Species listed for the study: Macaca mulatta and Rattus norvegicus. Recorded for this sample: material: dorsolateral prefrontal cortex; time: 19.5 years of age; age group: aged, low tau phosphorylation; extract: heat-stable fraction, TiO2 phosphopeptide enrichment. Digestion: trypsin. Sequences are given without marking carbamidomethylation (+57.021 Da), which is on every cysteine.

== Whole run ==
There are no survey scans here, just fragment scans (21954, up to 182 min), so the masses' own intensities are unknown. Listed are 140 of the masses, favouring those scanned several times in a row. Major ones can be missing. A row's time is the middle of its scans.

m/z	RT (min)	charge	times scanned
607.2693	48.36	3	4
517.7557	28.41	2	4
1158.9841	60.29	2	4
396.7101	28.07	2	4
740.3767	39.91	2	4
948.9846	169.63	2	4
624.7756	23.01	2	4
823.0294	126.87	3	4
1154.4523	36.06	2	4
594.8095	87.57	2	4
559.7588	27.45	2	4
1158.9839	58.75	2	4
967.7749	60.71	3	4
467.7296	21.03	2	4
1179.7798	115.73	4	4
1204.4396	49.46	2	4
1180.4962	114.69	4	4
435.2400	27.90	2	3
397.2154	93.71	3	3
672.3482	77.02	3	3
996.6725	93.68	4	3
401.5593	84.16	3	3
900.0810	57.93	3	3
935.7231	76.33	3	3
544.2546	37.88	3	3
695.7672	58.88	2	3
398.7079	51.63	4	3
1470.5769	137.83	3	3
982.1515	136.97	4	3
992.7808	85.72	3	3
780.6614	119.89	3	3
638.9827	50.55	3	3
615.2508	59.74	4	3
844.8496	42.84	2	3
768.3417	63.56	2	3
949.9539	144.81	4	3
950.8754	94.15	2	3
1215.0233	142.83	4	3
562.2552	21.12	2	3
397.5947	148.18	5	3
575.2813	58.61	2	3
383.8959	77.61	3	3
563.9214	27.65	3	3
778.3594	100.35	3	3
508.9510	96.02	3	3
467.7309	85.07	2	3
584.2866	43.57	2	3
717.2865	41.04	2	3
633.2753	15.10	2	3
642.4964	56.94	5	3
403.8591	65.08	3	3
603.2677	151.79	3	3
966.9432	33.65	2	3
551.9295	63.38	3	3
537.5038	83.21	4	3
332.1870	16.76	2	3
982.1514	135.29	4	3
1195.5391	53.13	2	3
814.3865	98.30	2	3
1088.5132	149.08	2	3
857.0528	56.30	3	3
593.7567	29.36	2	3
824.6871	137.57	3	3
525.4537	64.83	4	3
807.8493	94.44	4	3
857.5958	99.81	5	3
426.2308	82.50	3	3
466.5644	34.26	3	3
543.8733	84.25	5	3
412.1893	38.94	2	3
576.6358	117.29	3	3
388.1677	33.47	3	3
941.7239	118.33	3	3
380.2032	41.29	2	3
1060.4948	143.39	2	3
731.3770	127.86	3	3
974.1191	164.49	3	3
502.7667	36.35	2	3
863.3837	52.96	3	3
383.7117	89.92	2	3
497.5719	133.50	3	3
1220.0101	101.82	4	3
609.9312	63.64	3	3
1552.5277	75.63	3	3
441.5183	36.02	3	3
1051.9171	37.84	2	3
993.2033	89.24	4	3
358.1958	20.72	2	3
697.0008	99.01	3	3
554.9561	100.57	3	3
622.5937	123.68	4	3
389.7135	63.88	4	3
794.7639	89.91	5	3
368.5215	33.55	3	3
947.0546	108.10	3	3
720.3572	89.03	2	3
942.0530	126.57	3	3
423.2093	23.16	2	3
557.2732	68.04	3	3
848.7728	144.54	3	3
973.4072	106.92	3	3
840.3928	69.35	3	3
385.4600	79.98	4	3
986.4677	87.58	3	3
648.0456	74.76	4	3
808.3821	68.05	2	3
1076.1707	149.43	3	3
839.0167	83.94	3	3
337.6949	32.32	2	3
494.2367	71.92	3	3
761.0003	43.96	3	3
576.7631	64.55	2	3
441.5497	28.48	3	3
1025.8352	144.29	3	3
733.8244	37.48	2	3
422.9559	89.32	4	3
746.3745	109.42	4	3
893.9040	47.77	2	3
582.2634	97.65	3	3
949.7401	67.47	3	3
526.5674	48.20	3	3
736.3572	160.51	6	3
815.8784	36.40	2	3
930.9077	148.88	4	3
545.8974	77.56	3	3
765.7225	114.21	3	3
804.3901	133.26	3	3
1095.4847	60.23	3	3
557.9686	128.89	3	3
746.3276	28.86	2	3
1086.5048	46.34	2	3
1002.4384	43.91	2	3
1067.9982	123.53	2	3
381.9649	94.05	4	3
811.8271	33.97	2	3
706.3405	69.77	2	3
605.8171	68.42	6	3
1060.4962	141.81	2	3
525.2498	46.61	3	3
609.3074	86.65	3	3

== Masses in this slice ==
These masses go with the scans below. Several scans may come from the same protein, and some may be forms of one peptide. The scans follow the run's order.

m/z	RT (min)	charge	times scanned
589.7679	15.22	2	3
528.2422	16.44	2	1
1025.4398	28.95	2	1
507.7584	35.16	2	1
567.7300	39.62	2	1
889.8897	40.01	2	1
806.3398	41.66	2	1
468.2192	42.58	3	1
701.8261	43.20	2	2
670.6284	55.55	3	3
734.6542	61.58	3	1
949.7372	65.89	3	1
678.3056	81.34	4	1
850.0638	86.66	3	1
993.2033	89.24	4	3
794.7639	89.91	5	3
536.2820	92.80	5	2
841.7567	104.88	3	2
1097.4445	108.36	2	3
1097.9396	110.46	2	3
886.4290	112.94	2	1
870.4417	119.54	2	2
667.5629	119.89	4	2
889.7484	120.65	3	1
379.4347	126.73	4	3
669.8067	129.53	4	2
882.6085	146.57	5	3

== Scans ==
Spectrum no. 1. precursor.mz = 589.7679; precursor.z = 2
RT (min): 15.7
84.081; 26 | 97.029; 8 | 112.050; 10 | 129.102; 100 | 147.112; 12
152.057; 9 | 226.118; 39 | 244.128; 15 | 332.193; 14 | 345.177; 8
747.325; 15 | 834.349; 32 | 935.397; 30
Proposed sequence: DKTSGENDGQK (0.99)
Peak labels:
129.10	y1-H2O
226.12	b2-H2O
834.35	y8
935.40	y9
84.08	K-NH3 immonium
747.33	y7
244.13	b2
332.19	y3
147.11	y1
345.18	b3

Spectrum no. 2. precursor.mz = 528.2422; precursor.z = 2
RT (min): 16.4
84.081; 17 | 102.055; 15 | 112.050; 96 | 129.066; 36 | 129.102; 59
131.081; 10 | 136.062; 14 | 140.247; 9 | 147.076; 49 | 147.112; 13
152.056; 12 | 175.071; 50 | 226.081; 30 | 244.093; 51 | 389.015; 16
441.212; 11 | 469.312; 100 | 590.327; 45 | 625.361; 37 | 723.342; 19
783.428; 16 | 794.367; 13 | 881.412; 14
Proposed sequence: SSSASS[Phospho]PPKK (0.95); alternatively SSSAS[Phospho]SPPKK (0.05)
The doubt is over which residue is modified.
Peak labels, assuming the first:
469.31	y4
129.10	y1-H2O
244.09	b3-H2O
175.07	b2
147.08	a2
625.36	y6-H3PO4
723.34	y6
84.08	K-NH3 immonium
783.43	y8-H3PO4
881.41	y8
147.11	y1
441.21	y8++

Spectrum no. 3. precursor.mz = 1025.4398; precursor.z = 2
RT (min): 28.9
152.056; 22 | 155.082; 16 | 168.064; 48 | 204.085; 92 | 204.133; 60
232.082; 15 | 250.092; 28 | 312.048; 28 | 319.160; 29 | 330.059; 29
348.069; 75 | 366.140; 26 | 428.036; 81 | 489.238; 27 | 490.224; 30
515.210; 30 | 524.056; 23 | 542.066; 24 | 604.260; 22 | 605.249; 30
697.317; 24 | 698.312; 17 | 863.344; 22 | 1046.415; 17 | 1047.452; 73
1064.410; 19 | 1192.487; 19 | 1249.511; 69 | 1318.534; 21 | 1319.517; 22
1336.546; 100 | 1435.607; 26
Proposed sequence: GPSGTDTVSGQSNSGNNGNN[Deamidated]GK (0.85); alternatively another sequence or form (0.15)
Peak labels:
204.13	y2
490.22	y5
515.21	b6
319.16	y3
697.32	b8-H2O
604.26	y6
1318.53	y14-NH3
1046.42	y11-NH3
155.08	b2

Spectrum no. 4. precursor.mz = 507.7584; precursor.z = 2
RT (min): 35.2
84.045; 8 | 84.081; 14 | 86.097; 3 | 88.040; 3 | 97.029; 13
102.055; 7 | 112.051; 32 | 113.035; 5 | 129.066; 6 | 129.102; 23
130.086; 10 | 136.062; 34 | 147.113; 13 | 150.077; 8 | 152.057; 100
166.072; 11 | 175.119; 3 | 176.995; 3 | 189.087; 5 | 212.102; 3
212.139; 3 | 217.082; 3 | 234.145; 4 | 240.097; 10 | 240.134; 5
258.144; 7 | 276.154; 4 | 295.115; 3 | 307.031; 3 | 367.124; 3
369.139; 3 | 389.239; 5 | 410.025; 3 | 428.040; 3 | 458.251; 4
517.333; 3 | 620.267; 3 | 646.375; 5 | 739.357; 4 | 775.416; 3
Proposed sequence: [Gln->pyro-Glu]-QQEEKIEK (0.99)
Peak labels:
129.10	y1-H2O
84.08	K-NH3 immonium
147.11	y1
130.09	y1-NH3
240.10	b2
84.05	a1
102.06	E immonium
258.14	y2-H2O
646.38	y5
389.24	y3
276.15	y2
739.36	b6
369.14	b3
517.33	y4
775.42	y6
86.10	L/I immonium
212.10	a2

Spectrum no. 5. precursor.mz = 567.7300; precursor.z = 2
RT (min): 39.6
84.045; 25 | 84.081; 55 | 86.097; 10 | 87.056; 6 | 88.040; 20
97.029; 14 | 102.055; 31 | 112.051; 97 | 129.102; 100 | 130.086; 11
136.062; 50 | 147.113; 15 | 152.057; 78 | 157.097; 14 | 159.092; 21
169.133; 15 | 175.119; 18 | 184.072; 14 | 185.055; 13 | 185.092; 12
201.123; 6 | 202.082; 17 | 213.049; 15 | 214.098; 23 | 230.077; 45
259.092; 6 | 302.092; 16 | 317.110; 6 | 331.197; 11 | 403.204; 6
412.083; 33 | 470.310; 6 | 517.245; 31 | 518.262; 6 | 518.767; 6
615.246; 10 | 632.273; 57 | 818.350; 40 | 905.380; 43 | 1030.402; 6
Proposed sequence: NDSWDNNNR (0.99)
Peak labels:
632.27	y5
230.08	b2
905.38	y7
818.35	y6
517.25	y4
159.09	W immonium
88.04	D immonium
175.12	y1
202.08	a2
213.05	b2-NH3
615.25	y5-NH3
317.11	b3
403.20	y3
87.06	a1

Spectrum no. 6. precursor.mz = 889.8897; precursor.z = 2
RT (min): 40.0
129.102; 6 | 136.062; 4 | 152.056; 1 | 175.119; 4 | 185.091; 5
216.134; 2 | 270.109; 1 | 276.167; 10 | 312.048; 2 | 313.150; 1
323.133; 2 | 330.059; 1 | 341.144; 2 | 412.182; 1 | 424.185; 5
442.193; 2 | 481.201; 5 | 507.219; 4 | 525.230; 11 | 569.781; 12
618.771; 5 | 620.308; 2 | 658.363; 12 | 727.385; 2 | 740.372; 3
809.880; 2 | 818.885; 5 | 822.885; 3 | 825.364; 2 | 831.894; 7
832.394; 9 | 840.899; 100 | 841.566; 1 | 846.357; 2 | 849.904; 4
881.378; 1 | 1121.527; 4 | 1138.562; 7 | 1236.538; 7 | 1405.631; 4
Proposed sequence: [Gln->pyro-Glu]-QASATTPGQES[Phospho]PRETR (0.99)
Peak labels:
840.90	precursor-H3PO4++
569.78	y10-H3PO4++
658.36	y5
525.23	b6-H2O
276.17	y2
1236.54	y10
1138.56	y10-H3PO4
618.77	y10++
424.19	b5-H2O
175.12	y1
1405.63	b14-H3PO4
620.31	y11-H3PO4++
323.13	b4-H2O
341.14	b4
442.19	b5
727.39	y6-H3PO4
270.11	b3
881.38	precursor-NH3++
313.15	a4
412.18	internal PGQE

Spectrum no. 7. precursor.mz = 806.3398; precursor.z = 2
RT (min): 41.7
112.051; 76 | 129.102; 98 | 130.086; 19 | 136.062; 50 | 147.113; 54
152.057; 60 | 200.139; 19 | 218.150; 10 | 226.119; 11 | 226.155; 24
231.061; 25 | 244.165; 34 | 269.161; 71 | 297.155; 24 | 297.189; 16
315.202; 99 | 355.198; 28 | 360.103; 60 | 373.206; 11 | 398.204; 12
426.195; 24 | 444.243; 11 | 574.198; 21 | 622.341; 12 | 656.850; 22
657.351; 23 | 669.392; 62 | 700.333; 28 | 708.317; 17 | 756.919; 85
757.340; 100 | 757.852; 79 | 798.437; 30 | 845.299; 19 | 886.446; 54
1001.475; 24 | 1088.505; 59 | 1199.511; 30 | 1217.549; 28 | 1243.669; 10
Proposed sequence: GGS[Phospho]LESDGCPKEPAK (0.99)
Peak labels:
315.20	y3
129.10	y1-H2O
669.39	y6
1088.51	y10
886.45	y8
147.11	y1
1199.51	b12-H3PO4
355.20	internal PKE
700.33	y13-H3PO4++
1217.55	y11
226.16	internal PK
426.20	b5-H3PO4
297.16	b4-H3PO4
1001.48	y9
200.14	y2-H2O
130.09	y1-NH3
444.24	y4
218.15	y2

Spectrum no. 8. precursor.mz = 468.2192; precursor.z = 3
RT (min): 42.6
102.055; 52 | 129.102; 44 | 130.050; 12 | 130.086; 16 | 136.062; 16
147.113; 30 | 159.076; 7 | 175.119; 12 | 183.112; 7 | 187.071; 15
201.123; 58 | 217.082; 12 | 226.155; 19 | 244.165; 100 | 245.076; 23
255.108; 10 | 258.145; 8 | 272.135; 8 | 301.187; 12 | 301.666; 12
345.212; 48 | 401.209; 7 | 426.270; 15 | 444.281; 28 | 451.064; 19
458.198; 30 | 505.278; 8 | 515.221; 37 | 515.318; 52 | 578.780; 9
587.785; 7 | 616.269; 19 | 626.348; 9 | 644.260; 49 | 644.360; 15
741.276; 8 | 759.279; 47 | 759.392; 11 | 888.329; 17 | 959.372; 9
Proposed sequence: DRGEGEDEAVTPK (0.99)
Peak labels:
244.17	y2
201.12	internal VT
102.06	E immonium
515.32	y5
644.26	b6
345.21	y3
129.10	y1-H2O
515.22	b5
458.20	b4
147.11	y1
444.28	y4
245.08	internal ED
616.27	a6
226.16	y2-H2O
888.33	b8
130.09	y1-NH3
644.36	y6
187.07	internal GE
426.27	y4-H2O
217.08	internal ED-CO
759.39	y7
255.11	b2-NH3
626.35	y6-H2O
959.37	b9
741.28	b7-H2O
272.14	b2
159.08	internal GE-CO
183.11	internal VT-H2O

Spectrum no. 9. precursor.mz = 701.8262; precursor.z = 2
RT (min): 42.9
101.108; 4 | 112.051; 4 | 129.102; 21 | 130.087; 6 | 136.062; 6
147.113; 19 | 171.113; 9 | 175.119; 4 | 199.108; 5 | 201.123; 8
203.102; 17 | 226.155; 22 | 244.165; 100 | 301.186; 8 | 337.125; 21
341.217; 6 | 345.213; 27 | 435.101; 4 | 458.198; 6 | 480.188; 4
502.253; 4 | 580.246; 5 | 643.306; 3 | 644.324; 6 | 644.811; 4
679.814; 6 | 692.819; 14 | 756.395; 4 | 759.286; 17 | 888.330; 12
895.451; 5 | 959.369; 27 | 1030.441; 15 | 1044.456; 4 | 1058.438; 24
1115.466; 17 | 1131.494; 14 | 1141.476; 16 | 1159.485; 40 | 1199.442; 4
Same neutral mass as scan 8, in a different charge state and at about the same time. Recurring here: scan 8's b4, b8, b9, y1, y2 and y3.
Proposed sequence: DRGEGEDEAVTPK (0.99)
Peak labels:
244.17	y2
1159.49	b11
345.21	y3
959.37	b9
1058.44	b10
226.16	y2-H2O
129.10	y1-H2O
147.11	y1
759.29	b7
1141.48	b11-H2O
1030.44	a10
1131.49	a11
692.82	precursor-H2O++
888.33	b8
171.11	internal AV
201.12	internal VT
130.09	y1-NH3
458.20	b4
199.11	internal TP
580.25	b11++
101.11	K immonium
480.19	b9++

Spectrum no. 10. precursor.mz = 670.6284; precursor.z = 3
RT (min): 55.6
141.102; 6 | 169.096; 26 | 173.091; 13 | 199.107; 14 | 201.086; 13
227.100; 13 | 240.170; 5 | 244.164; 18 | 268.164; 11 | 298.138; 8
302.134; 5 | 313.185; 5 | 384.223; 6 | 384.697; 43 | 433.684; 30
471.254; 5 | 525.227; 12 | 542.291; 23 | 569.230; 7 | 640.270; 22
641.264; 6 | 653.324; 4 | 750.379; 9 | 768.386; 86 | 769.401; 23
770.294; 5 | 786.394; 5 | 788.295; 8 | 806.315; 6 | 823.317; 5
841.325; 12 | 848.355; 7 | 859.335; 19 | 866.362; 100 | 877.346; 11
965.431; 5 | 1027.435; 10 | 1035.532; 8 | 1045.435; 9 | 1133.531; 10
Proposed sequence: AETSEGSGSAPAVPEASAS[Phospho]PK (0.99)
Peak labels:
866.36	y8
768.39	y8-H3PO4
384.70	y8-H3PO4++
433.68	y8++
169.10	internal AP
542.29	y6-H3PO4
640.27	y6
859.34	b10-H2O
244.16	y2
199.11	internal PE-CO
227.10	internal PE
201.09	b2
173.09	a2
268.16	internal PAV
877.35	b10
1027.44	b12-H2O
1045.44	b12
788.30	b9-H2O
298.14	internal PEA
848.36	y8-H2O
569.23	y5
141.10	internal AP-CO
806.32	b9
384.22	y4-H3PO4
302.13	b3
313.19	y3-H3PO4
965.43	y9
471.25	y5-H3PO4

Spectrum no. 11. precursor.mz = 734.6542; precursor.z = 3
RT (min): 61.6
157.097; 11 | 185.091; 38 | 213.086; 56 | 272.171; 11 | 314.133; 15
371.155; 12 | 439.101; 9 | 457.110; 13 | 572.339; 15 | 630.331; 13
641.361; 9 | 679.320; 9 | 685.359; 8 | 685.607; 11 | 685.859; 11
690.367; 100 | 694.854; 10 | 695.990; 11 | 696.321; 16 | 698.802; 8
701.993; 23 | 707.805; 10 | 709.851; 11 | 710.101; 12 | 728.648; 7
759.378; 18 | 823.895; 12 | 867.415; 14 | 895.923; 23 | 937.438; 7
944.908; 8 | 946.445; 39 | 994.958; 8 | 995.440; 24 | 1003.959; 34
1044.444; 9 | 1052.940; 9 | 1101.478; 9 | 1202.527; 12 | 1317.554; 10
Proposed sequence: PDTGSEEEGSSRLS[Phospho]PPHSPR (0.40); alternatively PDTGSEEEGS[Phospho]SRLSPPHSPR (0.30); alternatively PDTGSEEEGSS[Phospho]RLSPPHSPR (0.30)
The doubt is over which residue is modified.
Peak labels, assuming the first:
690.37	y6
213.09	b2
946.45	y18-H3PO4++
185.09	a2
1003.96	y19-H3PO4++
995.44	y18++
895.92	y17-H3PO4++
701.99	precursor-H3PO4+++
314.13	b3
867.42	y16-H3PO4++
630.33	y12-H3PO4++
823.90	y15-H3PO4++
371.16	b4
272.17	y2
707.81	b14-H3PO4++
694.85	y13-H3PO4++
1052.94	y19++
679.32	y12++
1101.48	precursor++
944.91	y17++
728.65	precursor-H2O+++

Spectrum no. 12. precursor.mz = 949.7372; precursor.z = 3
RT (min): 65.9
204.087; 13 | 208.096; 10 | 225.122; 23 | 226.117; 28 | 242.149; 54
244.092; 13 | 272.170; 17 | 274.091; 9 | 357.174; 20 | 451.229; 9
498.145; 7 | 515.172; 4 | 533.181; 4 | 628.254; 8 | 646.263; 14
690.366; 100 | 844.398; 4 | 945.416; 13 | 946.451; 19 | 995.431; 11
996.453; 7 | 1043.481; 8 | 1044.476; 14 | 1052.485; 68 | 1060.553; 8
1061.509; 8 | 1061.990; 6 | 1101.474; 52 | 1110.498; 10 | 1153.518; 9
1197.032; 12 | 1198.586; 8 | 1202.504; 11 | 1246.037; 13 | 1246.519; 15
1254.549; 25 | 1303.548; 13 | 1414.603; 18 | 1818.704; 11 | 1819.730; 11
Proposed sequence: LQDSSDPDTGSEEEGSSRLS[Phospho]PPHSPR (0.60); alternatively LQDSSDPDTGSEEEGSS[Phospho]RLSPPHSPR (0.10); alternatively LQDSSDPDTGSEEEGS[Phospho]SRLSPPHSPR (0.10); alternatively LQDSSDPDTGS[Phospho]EEEGSSRLSPPHSPR (0.05); alternatively another sequence or form (0.15)
The doubt is over which residue is modified.
Peak labels, assuming the first:
690.37	y6
1052.49	y20-H3PO4++
242.15	b2
1101.47	y20++
1254.55	y24-H3PO4++
225.12	b2-NH3
357.17	b3
946.45	y18-H3PO4++
272.17	y2
646.26	b6
244.09	internal QD
1303.55	y24++
1197.03	y23-H3PO4++
995.43	y18++
1202.50	y22++
1153.52	y22-H3PO4++
628.25	b6-H2O

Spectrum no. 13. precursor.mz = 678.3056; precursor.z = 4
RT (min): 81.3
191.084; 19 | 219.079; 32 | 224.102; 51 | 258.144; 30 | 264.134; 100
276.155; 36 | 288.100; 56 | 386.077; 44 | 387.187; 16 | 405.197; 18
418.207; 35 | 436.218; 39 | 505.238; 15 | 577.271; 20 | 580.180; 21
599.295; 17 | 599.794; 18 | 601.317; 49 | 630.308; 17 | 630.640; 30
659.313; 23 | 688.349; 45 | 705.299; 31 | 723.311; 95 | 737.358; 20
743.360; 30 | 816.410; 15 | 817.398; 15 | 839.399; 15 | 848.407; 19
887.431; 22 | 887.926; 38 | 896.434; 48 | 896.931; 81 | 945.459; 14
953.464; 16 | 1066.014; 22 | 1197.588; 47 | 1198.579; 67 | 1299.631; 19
Proposed sequence: GPPTLMS[Phospho]PESPTLGEGAHPDWPGGSR (0.25); alternatively GPPTLMSPES[Phospho]PTLGEGAHPDWPGGSR (0.15); alternatively another sequence or form (0.60)
The doubt is over which residue is modified.
Peak labels, assuming the first:
705.30	y20+++
659.31	y6
817.40	y16++

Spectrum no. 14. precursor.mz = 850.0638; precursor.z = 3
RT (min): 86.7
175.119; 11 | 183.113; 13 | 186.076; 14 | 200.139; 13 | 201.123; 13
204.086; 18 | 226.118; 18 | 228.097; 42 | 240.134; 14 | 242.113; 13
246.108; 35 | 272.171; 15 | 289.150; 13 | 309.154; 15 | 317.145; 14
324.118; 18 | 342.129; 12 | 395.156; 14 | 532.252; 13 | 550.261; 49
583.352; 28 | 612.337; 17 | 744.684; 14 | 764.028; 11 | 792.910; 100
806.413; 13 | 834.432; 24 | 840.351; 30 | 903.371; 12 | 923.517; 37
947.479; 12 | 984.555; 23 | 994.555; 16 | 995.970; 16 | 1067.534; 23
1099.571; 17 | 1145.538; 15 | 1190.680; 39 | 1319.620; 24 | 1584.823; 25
Proposed sequence: TSGAPGSPQT[Phospho]PPGPHDSGGSLPLTPR (0.85); alternatively another sequence or form (0.15)
Peak labels:
792.91	y16++
228.10	b3-H2O
246.11	b3
583.35	y5
1584.82	y16
834.43	y17-H3PO4++
1067.53	y22-H3PO4++
984.56	y10
226.12	internal PQ
1099.57	y11
995.97	y19++
272.17	y2
317.15	b4
183.11	internal SL-H2O
289.15	a4
242.11	internal PGS
201.12	internal SL
175.12	y1

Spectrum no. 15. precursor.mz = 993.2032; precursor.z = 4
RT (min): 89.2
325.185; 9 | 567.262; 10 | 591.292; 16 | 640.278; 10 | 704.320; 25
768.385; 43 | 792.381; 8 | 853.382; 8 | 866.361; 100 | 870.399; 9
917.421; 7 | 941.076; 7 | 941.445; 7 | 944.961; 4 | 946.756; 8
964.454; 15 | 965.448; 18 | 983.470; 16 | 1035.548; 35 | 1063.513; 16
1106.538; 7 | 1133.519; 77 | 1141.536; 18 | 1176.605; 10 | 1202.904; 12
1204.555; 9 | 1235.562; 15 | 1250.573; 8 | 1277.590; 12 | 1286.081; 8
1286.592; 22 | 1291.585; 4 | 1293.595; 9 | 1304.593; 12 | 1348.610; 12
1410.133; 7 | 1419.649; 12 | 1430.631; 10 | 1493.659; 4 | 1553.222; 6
Relative to scan 10, this peptide measures about 1959.92 Da heavier. Shared peaks include that scan's y6, y8 and y9.
Proposed sequence: HEPVQPSAHHSAEPAEAGKAETSEGSGSAPAVPEASAS[Phospho]PK (0.75); alternatively HEPVQPSAHHSAEPAEAGKAETSEGSGSAPAVPEAS[Phospho]ASPK (0.15)
The doubt is over which residue is modified.
Peak labels, assuming the first:
866.36	y8
1133.52	y11
768.39	y8-H3PO4
1035.55	y11-H3PO4
704.32	b13++
965.45	y9
983.47	b9
591.29	b5
1348.61	y14
640.28	y6
567.26	y11++
325.19	internal PVQ
1204.56	y12
1410.13	b29-H2O++
1291.59	y13

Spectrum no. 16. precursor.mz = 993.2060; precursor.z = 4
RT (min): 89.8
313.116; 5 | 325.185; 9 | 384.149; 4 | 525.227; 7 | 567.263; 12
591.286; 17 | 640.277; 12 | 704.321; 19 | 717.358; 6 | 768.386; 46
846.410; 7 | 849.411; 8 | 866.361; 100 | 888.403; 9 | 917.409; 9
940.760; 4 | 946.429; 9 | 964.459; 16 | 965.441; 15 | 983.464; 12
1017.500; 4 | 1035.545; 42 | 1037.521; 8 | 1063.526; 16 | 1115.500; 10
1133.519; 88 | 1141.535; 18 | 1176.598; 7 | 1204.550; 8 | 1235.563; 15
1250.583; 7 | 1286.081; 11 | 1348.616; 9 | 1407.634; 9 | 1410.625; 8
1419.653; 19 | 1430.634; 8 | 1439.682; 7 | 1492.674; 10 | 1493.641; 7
Proposed sequence: HEPVQPSAHHSAEPAEAGKAETSEGSGSAPAVPEASAS[Phospho]PK (0.75); alternatively HEPVQPSAHHSAEPAEAGKAETSEGSGSAPAVPEAS[Phospho]ASPK (0.15)
The doubt is over which residue is modified.
Peak labels, assuming the first:
866.36	y8
1133.52	y11
768.39	y8-H3PO4
1035.55	y11-H3PO4
704.32	b13++
591.29	b5
983.46	b9
567.26	y11++
1492.67	y16
1115.50	y11-H2O
1407.63	b13
325.19	internal PVQ
946.43	b29+++
888.40	b17++
1348.62	y14
1204.55	y12
1410.63	b29-NH3++
846.41	b8

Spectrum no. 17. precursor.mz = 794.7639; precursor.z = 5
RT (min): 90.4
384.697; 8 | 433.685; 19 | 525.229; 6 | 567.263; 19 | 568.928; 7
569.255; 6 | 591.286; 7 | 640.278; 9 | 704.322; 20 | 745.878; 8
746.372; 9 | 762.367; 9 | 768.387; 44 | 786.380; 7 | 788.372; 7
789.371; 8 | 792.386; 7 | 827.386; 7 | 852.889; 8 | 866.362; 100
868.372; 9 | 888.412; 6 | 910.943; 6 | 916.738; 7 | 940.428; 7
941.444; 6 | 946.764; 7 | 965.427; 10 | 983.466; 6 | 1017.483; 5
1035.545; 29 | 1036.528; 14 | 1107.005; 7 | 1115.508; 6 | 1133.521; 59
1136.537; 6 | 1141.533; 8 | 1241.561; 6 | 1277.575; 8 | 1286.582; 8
Relative to scan 10, the neutral mass is about 1959.92 Da heavier. Shared peaks include scan 10's y8, y8++ and y9.
Proposed sequence: HEPVQPSAHHSAEPAEAGKAETSEGSGSAPAVPEASAS[Phospho]PK (0.75); alternatively HEPVQPSAHHSAEPAEAGKAETSEGSGSAPAVPEAS[Phospho]ASPK (0.15)
The doubt is over which residue is modified.
Peak labels, assuming the first:
866.36	y8
1133.52	y11
768.39	y8-H3PO4
1035.55	y11-H3PO4
704.32	b13++
433.69	y8++
567.26	y11++
965.43	y9
762.37	y17-H3PO4++
852.89	b16++
384.70	y8-H3PO4++
591.29	b5
788.37	b15++
568.93	b16+++
1115.51	y11-H2O
983.47	b9
888.41	b17++

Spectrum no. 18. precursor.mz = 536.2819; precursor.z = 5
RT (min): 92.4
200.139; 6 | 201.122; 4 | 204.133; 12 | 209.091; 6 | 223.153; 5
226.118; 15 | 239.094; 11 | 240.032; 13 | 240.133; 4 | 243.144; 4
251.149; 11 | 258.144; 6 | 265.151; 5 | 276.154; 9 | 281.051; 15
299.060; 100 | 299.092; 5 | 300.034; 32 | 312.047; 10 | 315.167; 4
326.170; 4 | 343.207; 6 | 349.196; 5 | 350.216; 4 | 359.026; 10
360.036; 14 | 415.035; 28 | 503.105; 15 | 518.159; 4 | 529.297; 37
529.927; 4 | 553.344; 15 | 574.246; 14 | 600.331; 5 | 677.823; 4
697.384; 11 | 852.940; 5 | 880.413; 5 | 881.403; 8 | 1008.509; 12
Proposed sequence: NKDTDISAKPEGVREPDKPAPVEGK (0.90)
Peak labels:
529.30	y5
226.12	b2-NH3
574.25	b5
204.13	y2
697.38	y7
349.20	y7++
265.15	y5++
852.94	y16++
600.33	y6
326.17	internal PVE
315.17	y3-H2O
243.14	b2

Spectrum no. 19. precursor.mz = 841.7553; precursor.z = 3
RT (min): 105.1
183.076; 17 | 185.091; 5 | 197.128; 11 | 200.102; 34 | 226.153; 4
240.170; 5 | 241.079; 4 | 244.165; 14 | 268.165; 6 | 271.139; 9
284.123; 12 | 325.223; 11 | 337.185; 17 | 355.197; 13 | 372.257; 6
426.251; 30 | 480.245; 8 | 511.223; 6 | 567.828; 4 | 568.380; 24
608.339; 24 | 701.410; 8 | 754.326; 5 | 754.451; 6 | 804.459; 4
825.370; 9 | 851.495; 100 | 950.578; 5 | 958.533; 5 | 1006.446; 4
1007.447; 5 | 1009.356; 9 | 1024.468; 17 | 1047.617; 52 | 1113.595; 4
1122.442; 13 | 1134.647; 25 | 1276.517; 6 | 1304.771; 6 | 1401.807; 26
Proposed sequence: AQAGGGS[Phospho]PTSDLPGLSPVPGEPVKPK (0.85); alternatively AQAGGGSPTS[Phospho]DLPGLSPVPGEPVKPK (0.10); alternatively AQAGGGSPT[Phospho]SDLPGLSPVPGEPVKPK (0.05)
The doubt is over which residue is modified.
Peak labels, assuming the first:
851.50	y8
1047.62	y10
200.10	b2
426.25	y8++
1401.81	y14
1134.65	y11
568.38	y5
608.34	internal PGEPVK
183.08	b2-NH3
1024.47	b12-H3PO4
244.17	y2
1122.44	b12
355.20	internal PGLS
284.12	internal PGE
325.22	internal PVK
197.13	internal PV
271.14	b3
1009.36	b11
480.25	internal PVPGE
701.41	y14++
511.22	b7-H3PO4
372.26	y3
268.17	internal LPG
1276.52	b14
185.09	internal SP
1113.60	y24-H3PO4++
567.83	y11++
226.15	y2-H2O

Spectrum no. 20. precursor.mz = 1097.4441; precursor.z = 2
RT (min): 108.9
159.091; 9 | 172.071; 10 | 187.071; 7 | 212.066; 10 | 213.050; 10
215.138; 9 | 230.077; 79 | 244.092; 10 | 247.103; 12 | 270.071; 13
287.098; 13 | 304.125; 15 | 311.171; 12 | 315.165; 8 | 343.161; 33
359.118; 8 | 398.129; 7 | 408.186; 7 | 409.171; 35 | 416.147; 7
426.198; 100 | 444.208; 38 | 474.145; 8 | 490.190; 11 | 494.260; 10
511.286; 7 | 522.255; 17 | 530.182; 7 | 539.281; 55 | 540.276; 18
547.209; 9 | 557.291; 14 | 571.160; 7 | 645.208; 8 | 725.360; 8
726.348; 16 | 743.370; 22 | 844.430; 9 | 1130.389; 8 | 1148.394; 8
Proposed sequence: DNLTLWTSDQQDDDGGEGNN (0.99)
Peak labels:
426.20	b4-H2O
230.08	b2
539.28	b5-H2O
444.21	b4
343.16	b3
743.37	b6
726.35	b6-NH3
304.13	y3
557.29	b5
287.10	y3-NH3
247.10	y2
490.19	y5
244.09	internal DQ
213.05	b2-NH3
212.07	b2-H2O
172.07	internal GN
547.21	y6
159.09	W immonium
215.14	internal LT
725.36	b6-H2O
645.21	y7-NH3
315.17	a3
474.15	internal QDDD
359.12	internal QDD
1130.39	y11-H2O
530.18	y6-NH3
187.07	internal GE

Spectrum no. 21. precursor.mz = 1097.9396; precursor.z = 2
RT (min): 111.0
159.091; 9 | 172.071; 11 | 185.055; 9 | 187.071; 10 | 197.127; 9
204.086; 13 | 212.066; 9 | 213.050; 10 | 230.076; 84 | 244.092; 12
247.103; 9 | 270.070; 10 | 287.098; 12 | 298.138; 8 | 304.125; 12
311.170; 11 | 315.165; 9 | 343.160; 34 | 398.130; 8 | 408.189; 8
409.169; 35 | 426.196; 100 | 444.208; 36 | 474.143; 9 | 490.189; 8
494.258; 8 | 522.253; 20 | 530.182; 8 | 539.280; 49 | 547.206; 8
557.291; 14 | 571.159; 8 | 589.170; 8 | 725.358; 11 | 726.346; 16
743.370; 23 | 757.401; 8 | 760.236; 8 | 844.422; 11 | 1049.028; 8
Proposed sequence: DNLTLWTSDQQDDDGGEGNN with an M+1 precursor (0.70); alternatively DNLTLWTSDQQ[Deamidated]DDDGGEGNN (0.10); alternatively DNLTLWTSDQ[Deamidated]QDDDGGEGNN (0.10)
Peak labels, assuming the first:
426.20	b4-H2O
230.08	b2
539.28	b5-H2O
444.21	b4
343.16	b3
743.37	b6
726.35	b6-NH3
557.29	b5
304.13	y3
287.10	y3-NH3
244.09	internal DQ
725.36	b6-H2O
172.07	internal GN
844.42	b7
213.05	b2-NH3
187.07	internal GE
212.07	b2-H2O
159.09	W immonium
474.14	internal QDDD
247.10	y2
315.17	a3
760.24	y8-NH3
547.21	y6
530.18	y6-NH3
490.19	y5

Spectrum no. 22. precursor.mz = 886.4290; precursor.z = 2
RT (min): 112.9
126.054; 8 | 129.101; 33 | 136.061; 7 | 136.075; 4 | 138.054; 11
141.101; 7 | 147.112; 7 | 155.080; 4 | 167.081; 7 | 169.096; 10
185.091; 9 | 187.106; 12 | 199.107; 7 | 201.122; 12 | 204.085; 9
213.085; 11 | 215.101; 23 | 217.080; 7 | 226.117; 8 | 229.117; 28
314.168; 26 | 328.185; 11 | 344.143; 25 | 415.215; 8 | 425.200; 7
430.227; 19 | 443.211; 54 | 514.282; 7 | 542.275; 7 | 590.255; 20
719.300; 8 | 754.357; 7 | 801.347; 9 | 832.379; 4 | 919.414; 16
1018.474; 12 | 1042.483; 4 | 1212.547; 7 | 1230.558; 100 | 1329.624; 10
Proposed sequence: VDVEVPDVSLECPEGK (0.99)
Peak labels:
1230.56	y11
443.21	b4
129.10	y1-H2O
229.12	internal VE
314.17	b3
344.14	internal DVE
215.10	b2
590.26	y5
430.23	y4
919.41	y8
201.12	internal SL
187.11	a2
1018.47	y9
213.09	internal PD
328.19	internal VEV
1329.62	y12
185.09	internal PD-CO
415.22	a4
719.30	y6
542.28	b5
425.20	b4-H2O
1212.55	y11-H2O
754.36	b7
514.28	a5
147.11	y1
832.38	y7

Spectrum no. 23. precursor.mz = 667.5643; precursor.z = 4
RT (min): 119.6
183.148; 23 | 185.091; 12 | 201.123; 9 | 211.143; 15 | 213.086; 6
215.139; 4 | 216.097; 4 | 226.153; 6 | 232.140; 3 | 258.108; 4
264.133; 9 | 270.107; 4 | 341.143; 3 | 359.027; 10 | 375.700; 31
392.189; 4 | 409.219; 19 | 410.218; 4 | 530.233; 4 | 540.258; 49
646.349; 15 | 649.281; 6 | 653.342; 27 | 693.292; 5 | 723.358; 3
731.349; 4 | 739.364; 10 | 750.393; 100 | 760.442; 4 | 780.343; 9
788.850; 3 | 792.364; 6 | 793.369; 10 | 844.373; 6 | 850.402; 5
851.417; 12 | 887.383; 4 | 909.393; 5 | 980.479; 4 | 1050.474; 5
Proposed sequence: SGAQTPKS[Phospho]PPEHYVQETPLMFSR (0.60); alternatively SGAQT[Phospho]PKSPPEHYVQETPLMFSR (0.30)
The doubt is over which residue is modified.
Peak labels, assuming the first:
750.39	y6
540.26	y4
375.70	y6++
653.34	y5
183.15	internal PL-CO
409.22	y3
211.14	internal PL
739.36	b8-H3PO4
780.34	b14++
844.37	b15++
226.15	internal PK
649.28	b12++
258.11	internal QE
980.48	y8
216.10	b3
392.19	y3-NH3

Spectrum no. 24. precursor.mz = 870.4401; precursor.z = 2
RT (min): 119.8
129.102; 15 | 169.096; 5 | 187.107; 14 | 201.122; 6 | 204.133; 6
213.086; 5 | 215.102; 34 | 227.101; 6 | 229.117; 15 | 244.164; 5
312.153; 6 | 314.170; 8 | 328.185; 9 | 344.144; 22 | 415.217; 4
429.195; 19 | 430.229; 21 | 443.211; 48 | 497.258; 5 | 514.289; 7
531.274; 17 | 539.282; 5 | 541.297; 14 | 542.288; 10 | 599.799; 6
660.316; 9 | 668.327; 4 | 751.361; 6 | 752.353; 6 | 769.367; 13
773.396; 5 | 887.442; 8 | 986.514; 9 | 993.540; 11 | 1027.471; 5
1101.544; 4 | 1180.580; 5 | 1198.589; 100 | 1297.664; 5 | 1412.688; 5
Proposed sequence: VDIDVPDVNLETPEGK (0.99)
Peak labels:
1198.59	y11
443.21	b4
215.10	b2
344.14	internal DID
430.23	y4
531.27	y5
129.10	y1-H2O
229.12	internal DI
187.11	a2
660.32	y6
986.51	y9
328.19	b3
887.44	y8
227.10	internal PE
599.80	y11++
312.15	internal DVP
204.13	y2
201.12	internal DI-CO
1180.58	y11-H2O
1297.66	y12
773.40	y7
1412.69	y13
539.28	internal PDVNL
213.09	internal PD
1101.54	y10
415.22	a4
668.33	internal PDVNLE

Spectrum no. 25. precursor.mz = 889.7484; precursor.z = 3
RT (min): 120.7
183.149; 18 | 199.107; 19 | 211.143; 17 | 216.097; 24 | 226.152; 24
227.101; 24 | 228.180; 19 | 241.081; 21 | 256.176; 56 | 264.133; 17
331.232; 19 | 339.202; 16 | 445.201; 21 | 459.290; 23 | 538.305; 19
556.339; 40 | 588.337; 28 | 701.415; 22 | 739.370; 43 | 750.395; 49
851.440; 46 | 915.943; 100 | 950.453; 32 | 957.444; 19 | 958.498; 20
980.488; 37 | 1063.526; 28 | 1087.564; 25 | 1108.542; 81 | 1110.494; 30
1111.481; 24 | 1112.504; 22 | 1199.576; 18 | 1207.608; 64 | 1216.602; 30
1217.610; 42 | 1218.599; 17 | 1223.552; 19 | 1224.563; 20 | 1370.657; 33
Proposed sequence: SGAQTPKS[Phospho]PPEHYVQETPLMFSR (0.90)
Peak labels:
915.94	y15++
1108.54	y9
1207.61	y10
750.40	y6
851.44	y7
739.37	b8-H3PO4
980.49	y8
1370.66	y11
950.45	y16-H3PO4++
216.10	b3
226.15	internal PK
227.10	internal PE
445.20	b5
199.11	internal TP
183.15	internal PL-CO
1199.58	b12-H3PO4
211.14	internal PL

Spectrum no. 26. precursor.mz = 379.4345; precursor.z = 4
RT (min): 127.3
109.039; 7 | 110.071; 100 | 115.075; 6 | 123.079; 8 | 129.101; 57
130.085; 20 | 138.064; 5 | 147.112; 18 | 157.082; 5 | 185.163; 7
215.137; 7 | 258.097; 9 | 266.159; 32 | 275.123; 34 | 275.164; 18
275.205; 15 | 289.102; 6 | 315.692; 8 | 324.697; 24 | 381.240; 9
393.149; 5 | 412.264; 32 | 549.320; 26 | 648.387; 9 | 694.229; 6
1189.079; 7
Proposed sequence: unknown

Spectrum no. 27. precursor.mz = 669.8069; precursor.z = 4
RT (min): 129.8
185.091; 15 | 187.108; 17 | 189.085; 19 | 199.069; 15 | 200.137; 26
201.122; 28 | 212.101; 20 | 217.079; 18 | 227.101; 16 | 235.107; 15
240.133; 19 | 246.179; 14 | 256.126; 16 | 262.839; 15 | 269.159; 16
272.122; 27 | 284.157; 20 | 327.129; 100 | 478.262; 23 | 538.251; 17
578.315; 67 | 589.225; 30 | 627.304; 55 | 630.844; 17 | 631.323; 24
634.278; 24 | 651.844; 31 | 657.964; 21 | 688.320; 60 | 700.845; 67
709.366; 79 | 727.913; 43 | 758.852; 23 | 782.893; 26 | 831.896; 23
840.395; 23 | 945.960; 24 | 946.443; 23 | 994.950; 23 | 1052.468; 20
Proposed sequence: VGDTSLDPNDFDFTVTGRGS[Phospho]PSRR (0.65); alternatively VGDTSLDPNDFDFTVTGRGSPS[Phospho]RR (0.20); alternatively VGDTSLDPNDFDFTVT[Phospho]GRGSPSRR (0.05)
The doubt is over which residue is modified.
Peak labels, assuming the first:
327.13	internal DPN
709.37	y13-H3PO4++
578.32	y11-H3PO4++
700.85	y12++
688.32	b7
627.30	y11++
651.84	y12-H3PO4++
589.23	internal PNDFD
201.12	internal SL
272.12	b3
782.89	y14-H3PO4++
945.96	y17-H3PO4++
478.26	y9-H3PO4++
831.90	y14++
994.95	y17++
946.44	y16++
1052.47	y18++
189.09	internal TS
185.09	internal PS

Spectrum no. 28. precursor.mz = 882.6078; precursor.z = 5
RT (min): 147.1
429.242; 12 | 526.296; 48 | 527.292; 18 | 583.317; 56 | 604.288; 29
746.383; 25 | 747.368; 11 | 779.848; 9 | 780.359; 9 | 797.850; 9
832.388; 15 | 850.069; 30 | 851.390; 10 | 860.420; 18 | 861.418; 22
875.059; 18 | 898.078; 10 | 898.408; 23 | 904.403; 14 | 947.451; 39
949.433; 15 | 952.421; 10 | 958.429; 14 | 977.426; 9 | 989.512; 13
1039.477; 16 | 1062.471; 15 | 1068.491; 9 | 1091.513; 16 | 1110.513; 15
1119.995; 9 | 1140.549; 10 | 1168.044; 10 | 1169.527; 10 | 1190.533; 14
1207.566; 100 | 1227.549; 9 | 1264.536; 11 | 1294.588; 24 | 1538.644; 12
Proposed sequence: KQPHGGQQKPSYGSGYQSHQGQQQSYNQSPYSNYGPPQGK with an M+1 precursor (0.45); alternatively KQPHGGQQKPSYGSGYQ[Deamidated]SHQGQQQSYNQSPYSNYGPPQGK (0.10); alternatively KQPHGGQQKPSYGSGYQSHQGQQQSYN[Deamidated]QSPYSNYGPPQGK (0.05); alternatively KQPHGGQQKPSYGSGYQSHQ[Deamidated]GQQQSYNQSPYSNYGPPQGK (0.05); alternatively another sequence or form (0.35)
Peak labels, assuming the first:
1207.57	y11
583.32	y6
526.30	y5
947.45	y9
604.29	y11++
746.38	y7
1294.59	y12
861.42	b8
860.42	y8
1110.51	y10
949.43	b18-H2O++
1190.53	y11-NH3
989.51	b9
429.24	y4
1169.53	y21-H2O++

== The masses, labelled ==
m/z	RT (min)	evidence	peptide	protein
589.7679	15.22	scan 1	DKTSGENDGQK	PCP4
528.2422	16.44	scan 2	SSSASS[Phospho]PPKK (site uncertain)	MECP2
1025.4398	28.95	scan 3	GPSGTDTVSGQSNSGNNGNN[Deamidated]GK	Trinucleotide repeat containing adaptor 6B (G7N3X3)
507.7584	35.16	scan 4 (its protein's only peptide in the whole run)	[Gln->pyro-Glu]-QQEEKIEK	TBCA (rests on one peptide)
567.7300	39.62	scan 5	NDSWDNNNR	Trinucleotide repeat containing adaptor 6B (G7N3X3)
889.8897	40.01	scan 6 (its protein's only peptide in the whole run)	[Gln->pyro-Glu]-QASATTPGQES[Phospho]PRETR	Zinc finger piccolo-type domain-containing protein (G7MIM0) (rests on one peptide)
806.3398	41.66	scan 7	GGS[Phospho]LESDGCPKEPAK	MECP2
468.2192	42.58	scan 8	DRGEGEDEAVTPK	RTN1
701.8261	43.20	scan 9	DRGEGEDEAVTPK	RTN1
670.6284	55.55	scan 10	AETSEGSGSAPAVPEASAS[Phospho]PK	MECP2
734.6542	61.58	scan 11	PDTGSEEEGSSRLS[Phospho]PPHSPR (site uncertain)	ARHGEF2
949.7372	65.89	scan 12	LQDSSDPDTGSEEEGSSRLS[Phospho]PPHSPR (site uncertain)	ARHGEF2
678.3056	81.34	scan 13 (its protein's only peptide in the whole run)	GPPTLMS[Phospho]PESPTLGEGAHPDWPGGSR (only a guess)	Jade2, if the peptide is right (rests on one peptide)
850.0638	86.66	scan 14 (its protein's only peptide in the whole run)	TSGAPGSPQT[Phospho]PPGPHDSGGSLPLTPR	HEXIM2 (rests on one peptide)
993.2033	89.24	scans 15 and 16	HEPVQPSAHHSAEPAEAGKAETSEGSGSAPAVPEASAS[Phospho]PK (site uncertain)	MECP2
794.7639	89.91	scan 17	HEPVQPSAHHSAEPAEAGKAETSEGSGSAPAVPEASAS[Phospho]PK (site uncertain)	MECP2
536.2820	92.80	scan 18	NKDTDISAKPEGVREPDKPAPVEGK	RTN1
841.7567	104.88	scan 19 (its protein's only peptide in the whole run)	AQAGGGS[Phospho]PTSDLPGLSPVPGEPVKPK (site uncertain)	RGS12 (rests on one peptide)
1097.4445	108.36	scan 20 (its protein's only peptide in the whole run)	DNLTLWTSDQQDDDGGEGNN	Ywhag (rests on one peptide)
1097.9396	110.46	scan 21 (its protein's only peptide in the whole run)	DNLTLWTSDQQDDDGGEGNN with an M+1 precursor (modification uncertain)	Ywhag (rests on one peptide)
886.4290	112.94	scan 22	VDVEVPDVSLECPEGK	AHNAK
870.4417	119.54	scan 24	VDIDVPDVNLETPEGK	AHNAK
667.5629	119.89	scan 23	SGAQTPKS[Phospho]PPEHYVQETPLMFSR (site uncertain)	Adenomatous polyposis coli protein (G7MVJ3)
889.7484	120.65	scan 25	SGAQTPKS[Phospho]PPEHYVQETPLMFSR	Adenomatous polyposis coli protein (G7MVJ3)
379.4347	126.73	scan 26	unknown	-
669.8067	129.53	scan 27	VGDTSLDPNDFDFTVTGRGS[Phospho]PSRR (site uncertain)	MECP2
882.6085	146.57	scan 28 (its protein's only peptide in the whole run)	KQPHGGQQKPSYGSGYQSHQGQQQSYNQSPYSNYGPPQGK with an M+1 precursor (only a guess)	ILF3, if the peptide is right (rests on one peptide)

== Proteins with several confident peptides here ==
- Scans 2, 7, 10, 15, 16, 17 and 27: 5 peptides of Methyl-CpG-binding protein 2 (MECP2, I2CX16). These scans cover residues 55-94, 157-180, 367-376 and 433-447 of its 498 residues.
- Scans 3 and 5: 2 peptides of Trinucleotide repeat containing adaptor 6B (EGK_03069, G7N3X3). These scans cover residues 444-465 and 484-492 of its 1846 residues.
- Scans 8, 9 and 18: 2 peptides of Reticulon (RTN1, F7HG99). These scans cover residues 24-36 and 224-248 of its 774 residues.
- Scans 11 and 12: 2 peptides of Rho guanine nucleotide exchange factor 2 (ARHGEF2, F7BYT9). These scans cover residues 1196-1221 of its 1245 residues.
- Scans 22 and 24: 2 peptides of AHNAK nucleoprotein (AHNAK, F6S2X3). These scans cover residues 1548-1563 and 2214-2229 of its 5825 residues.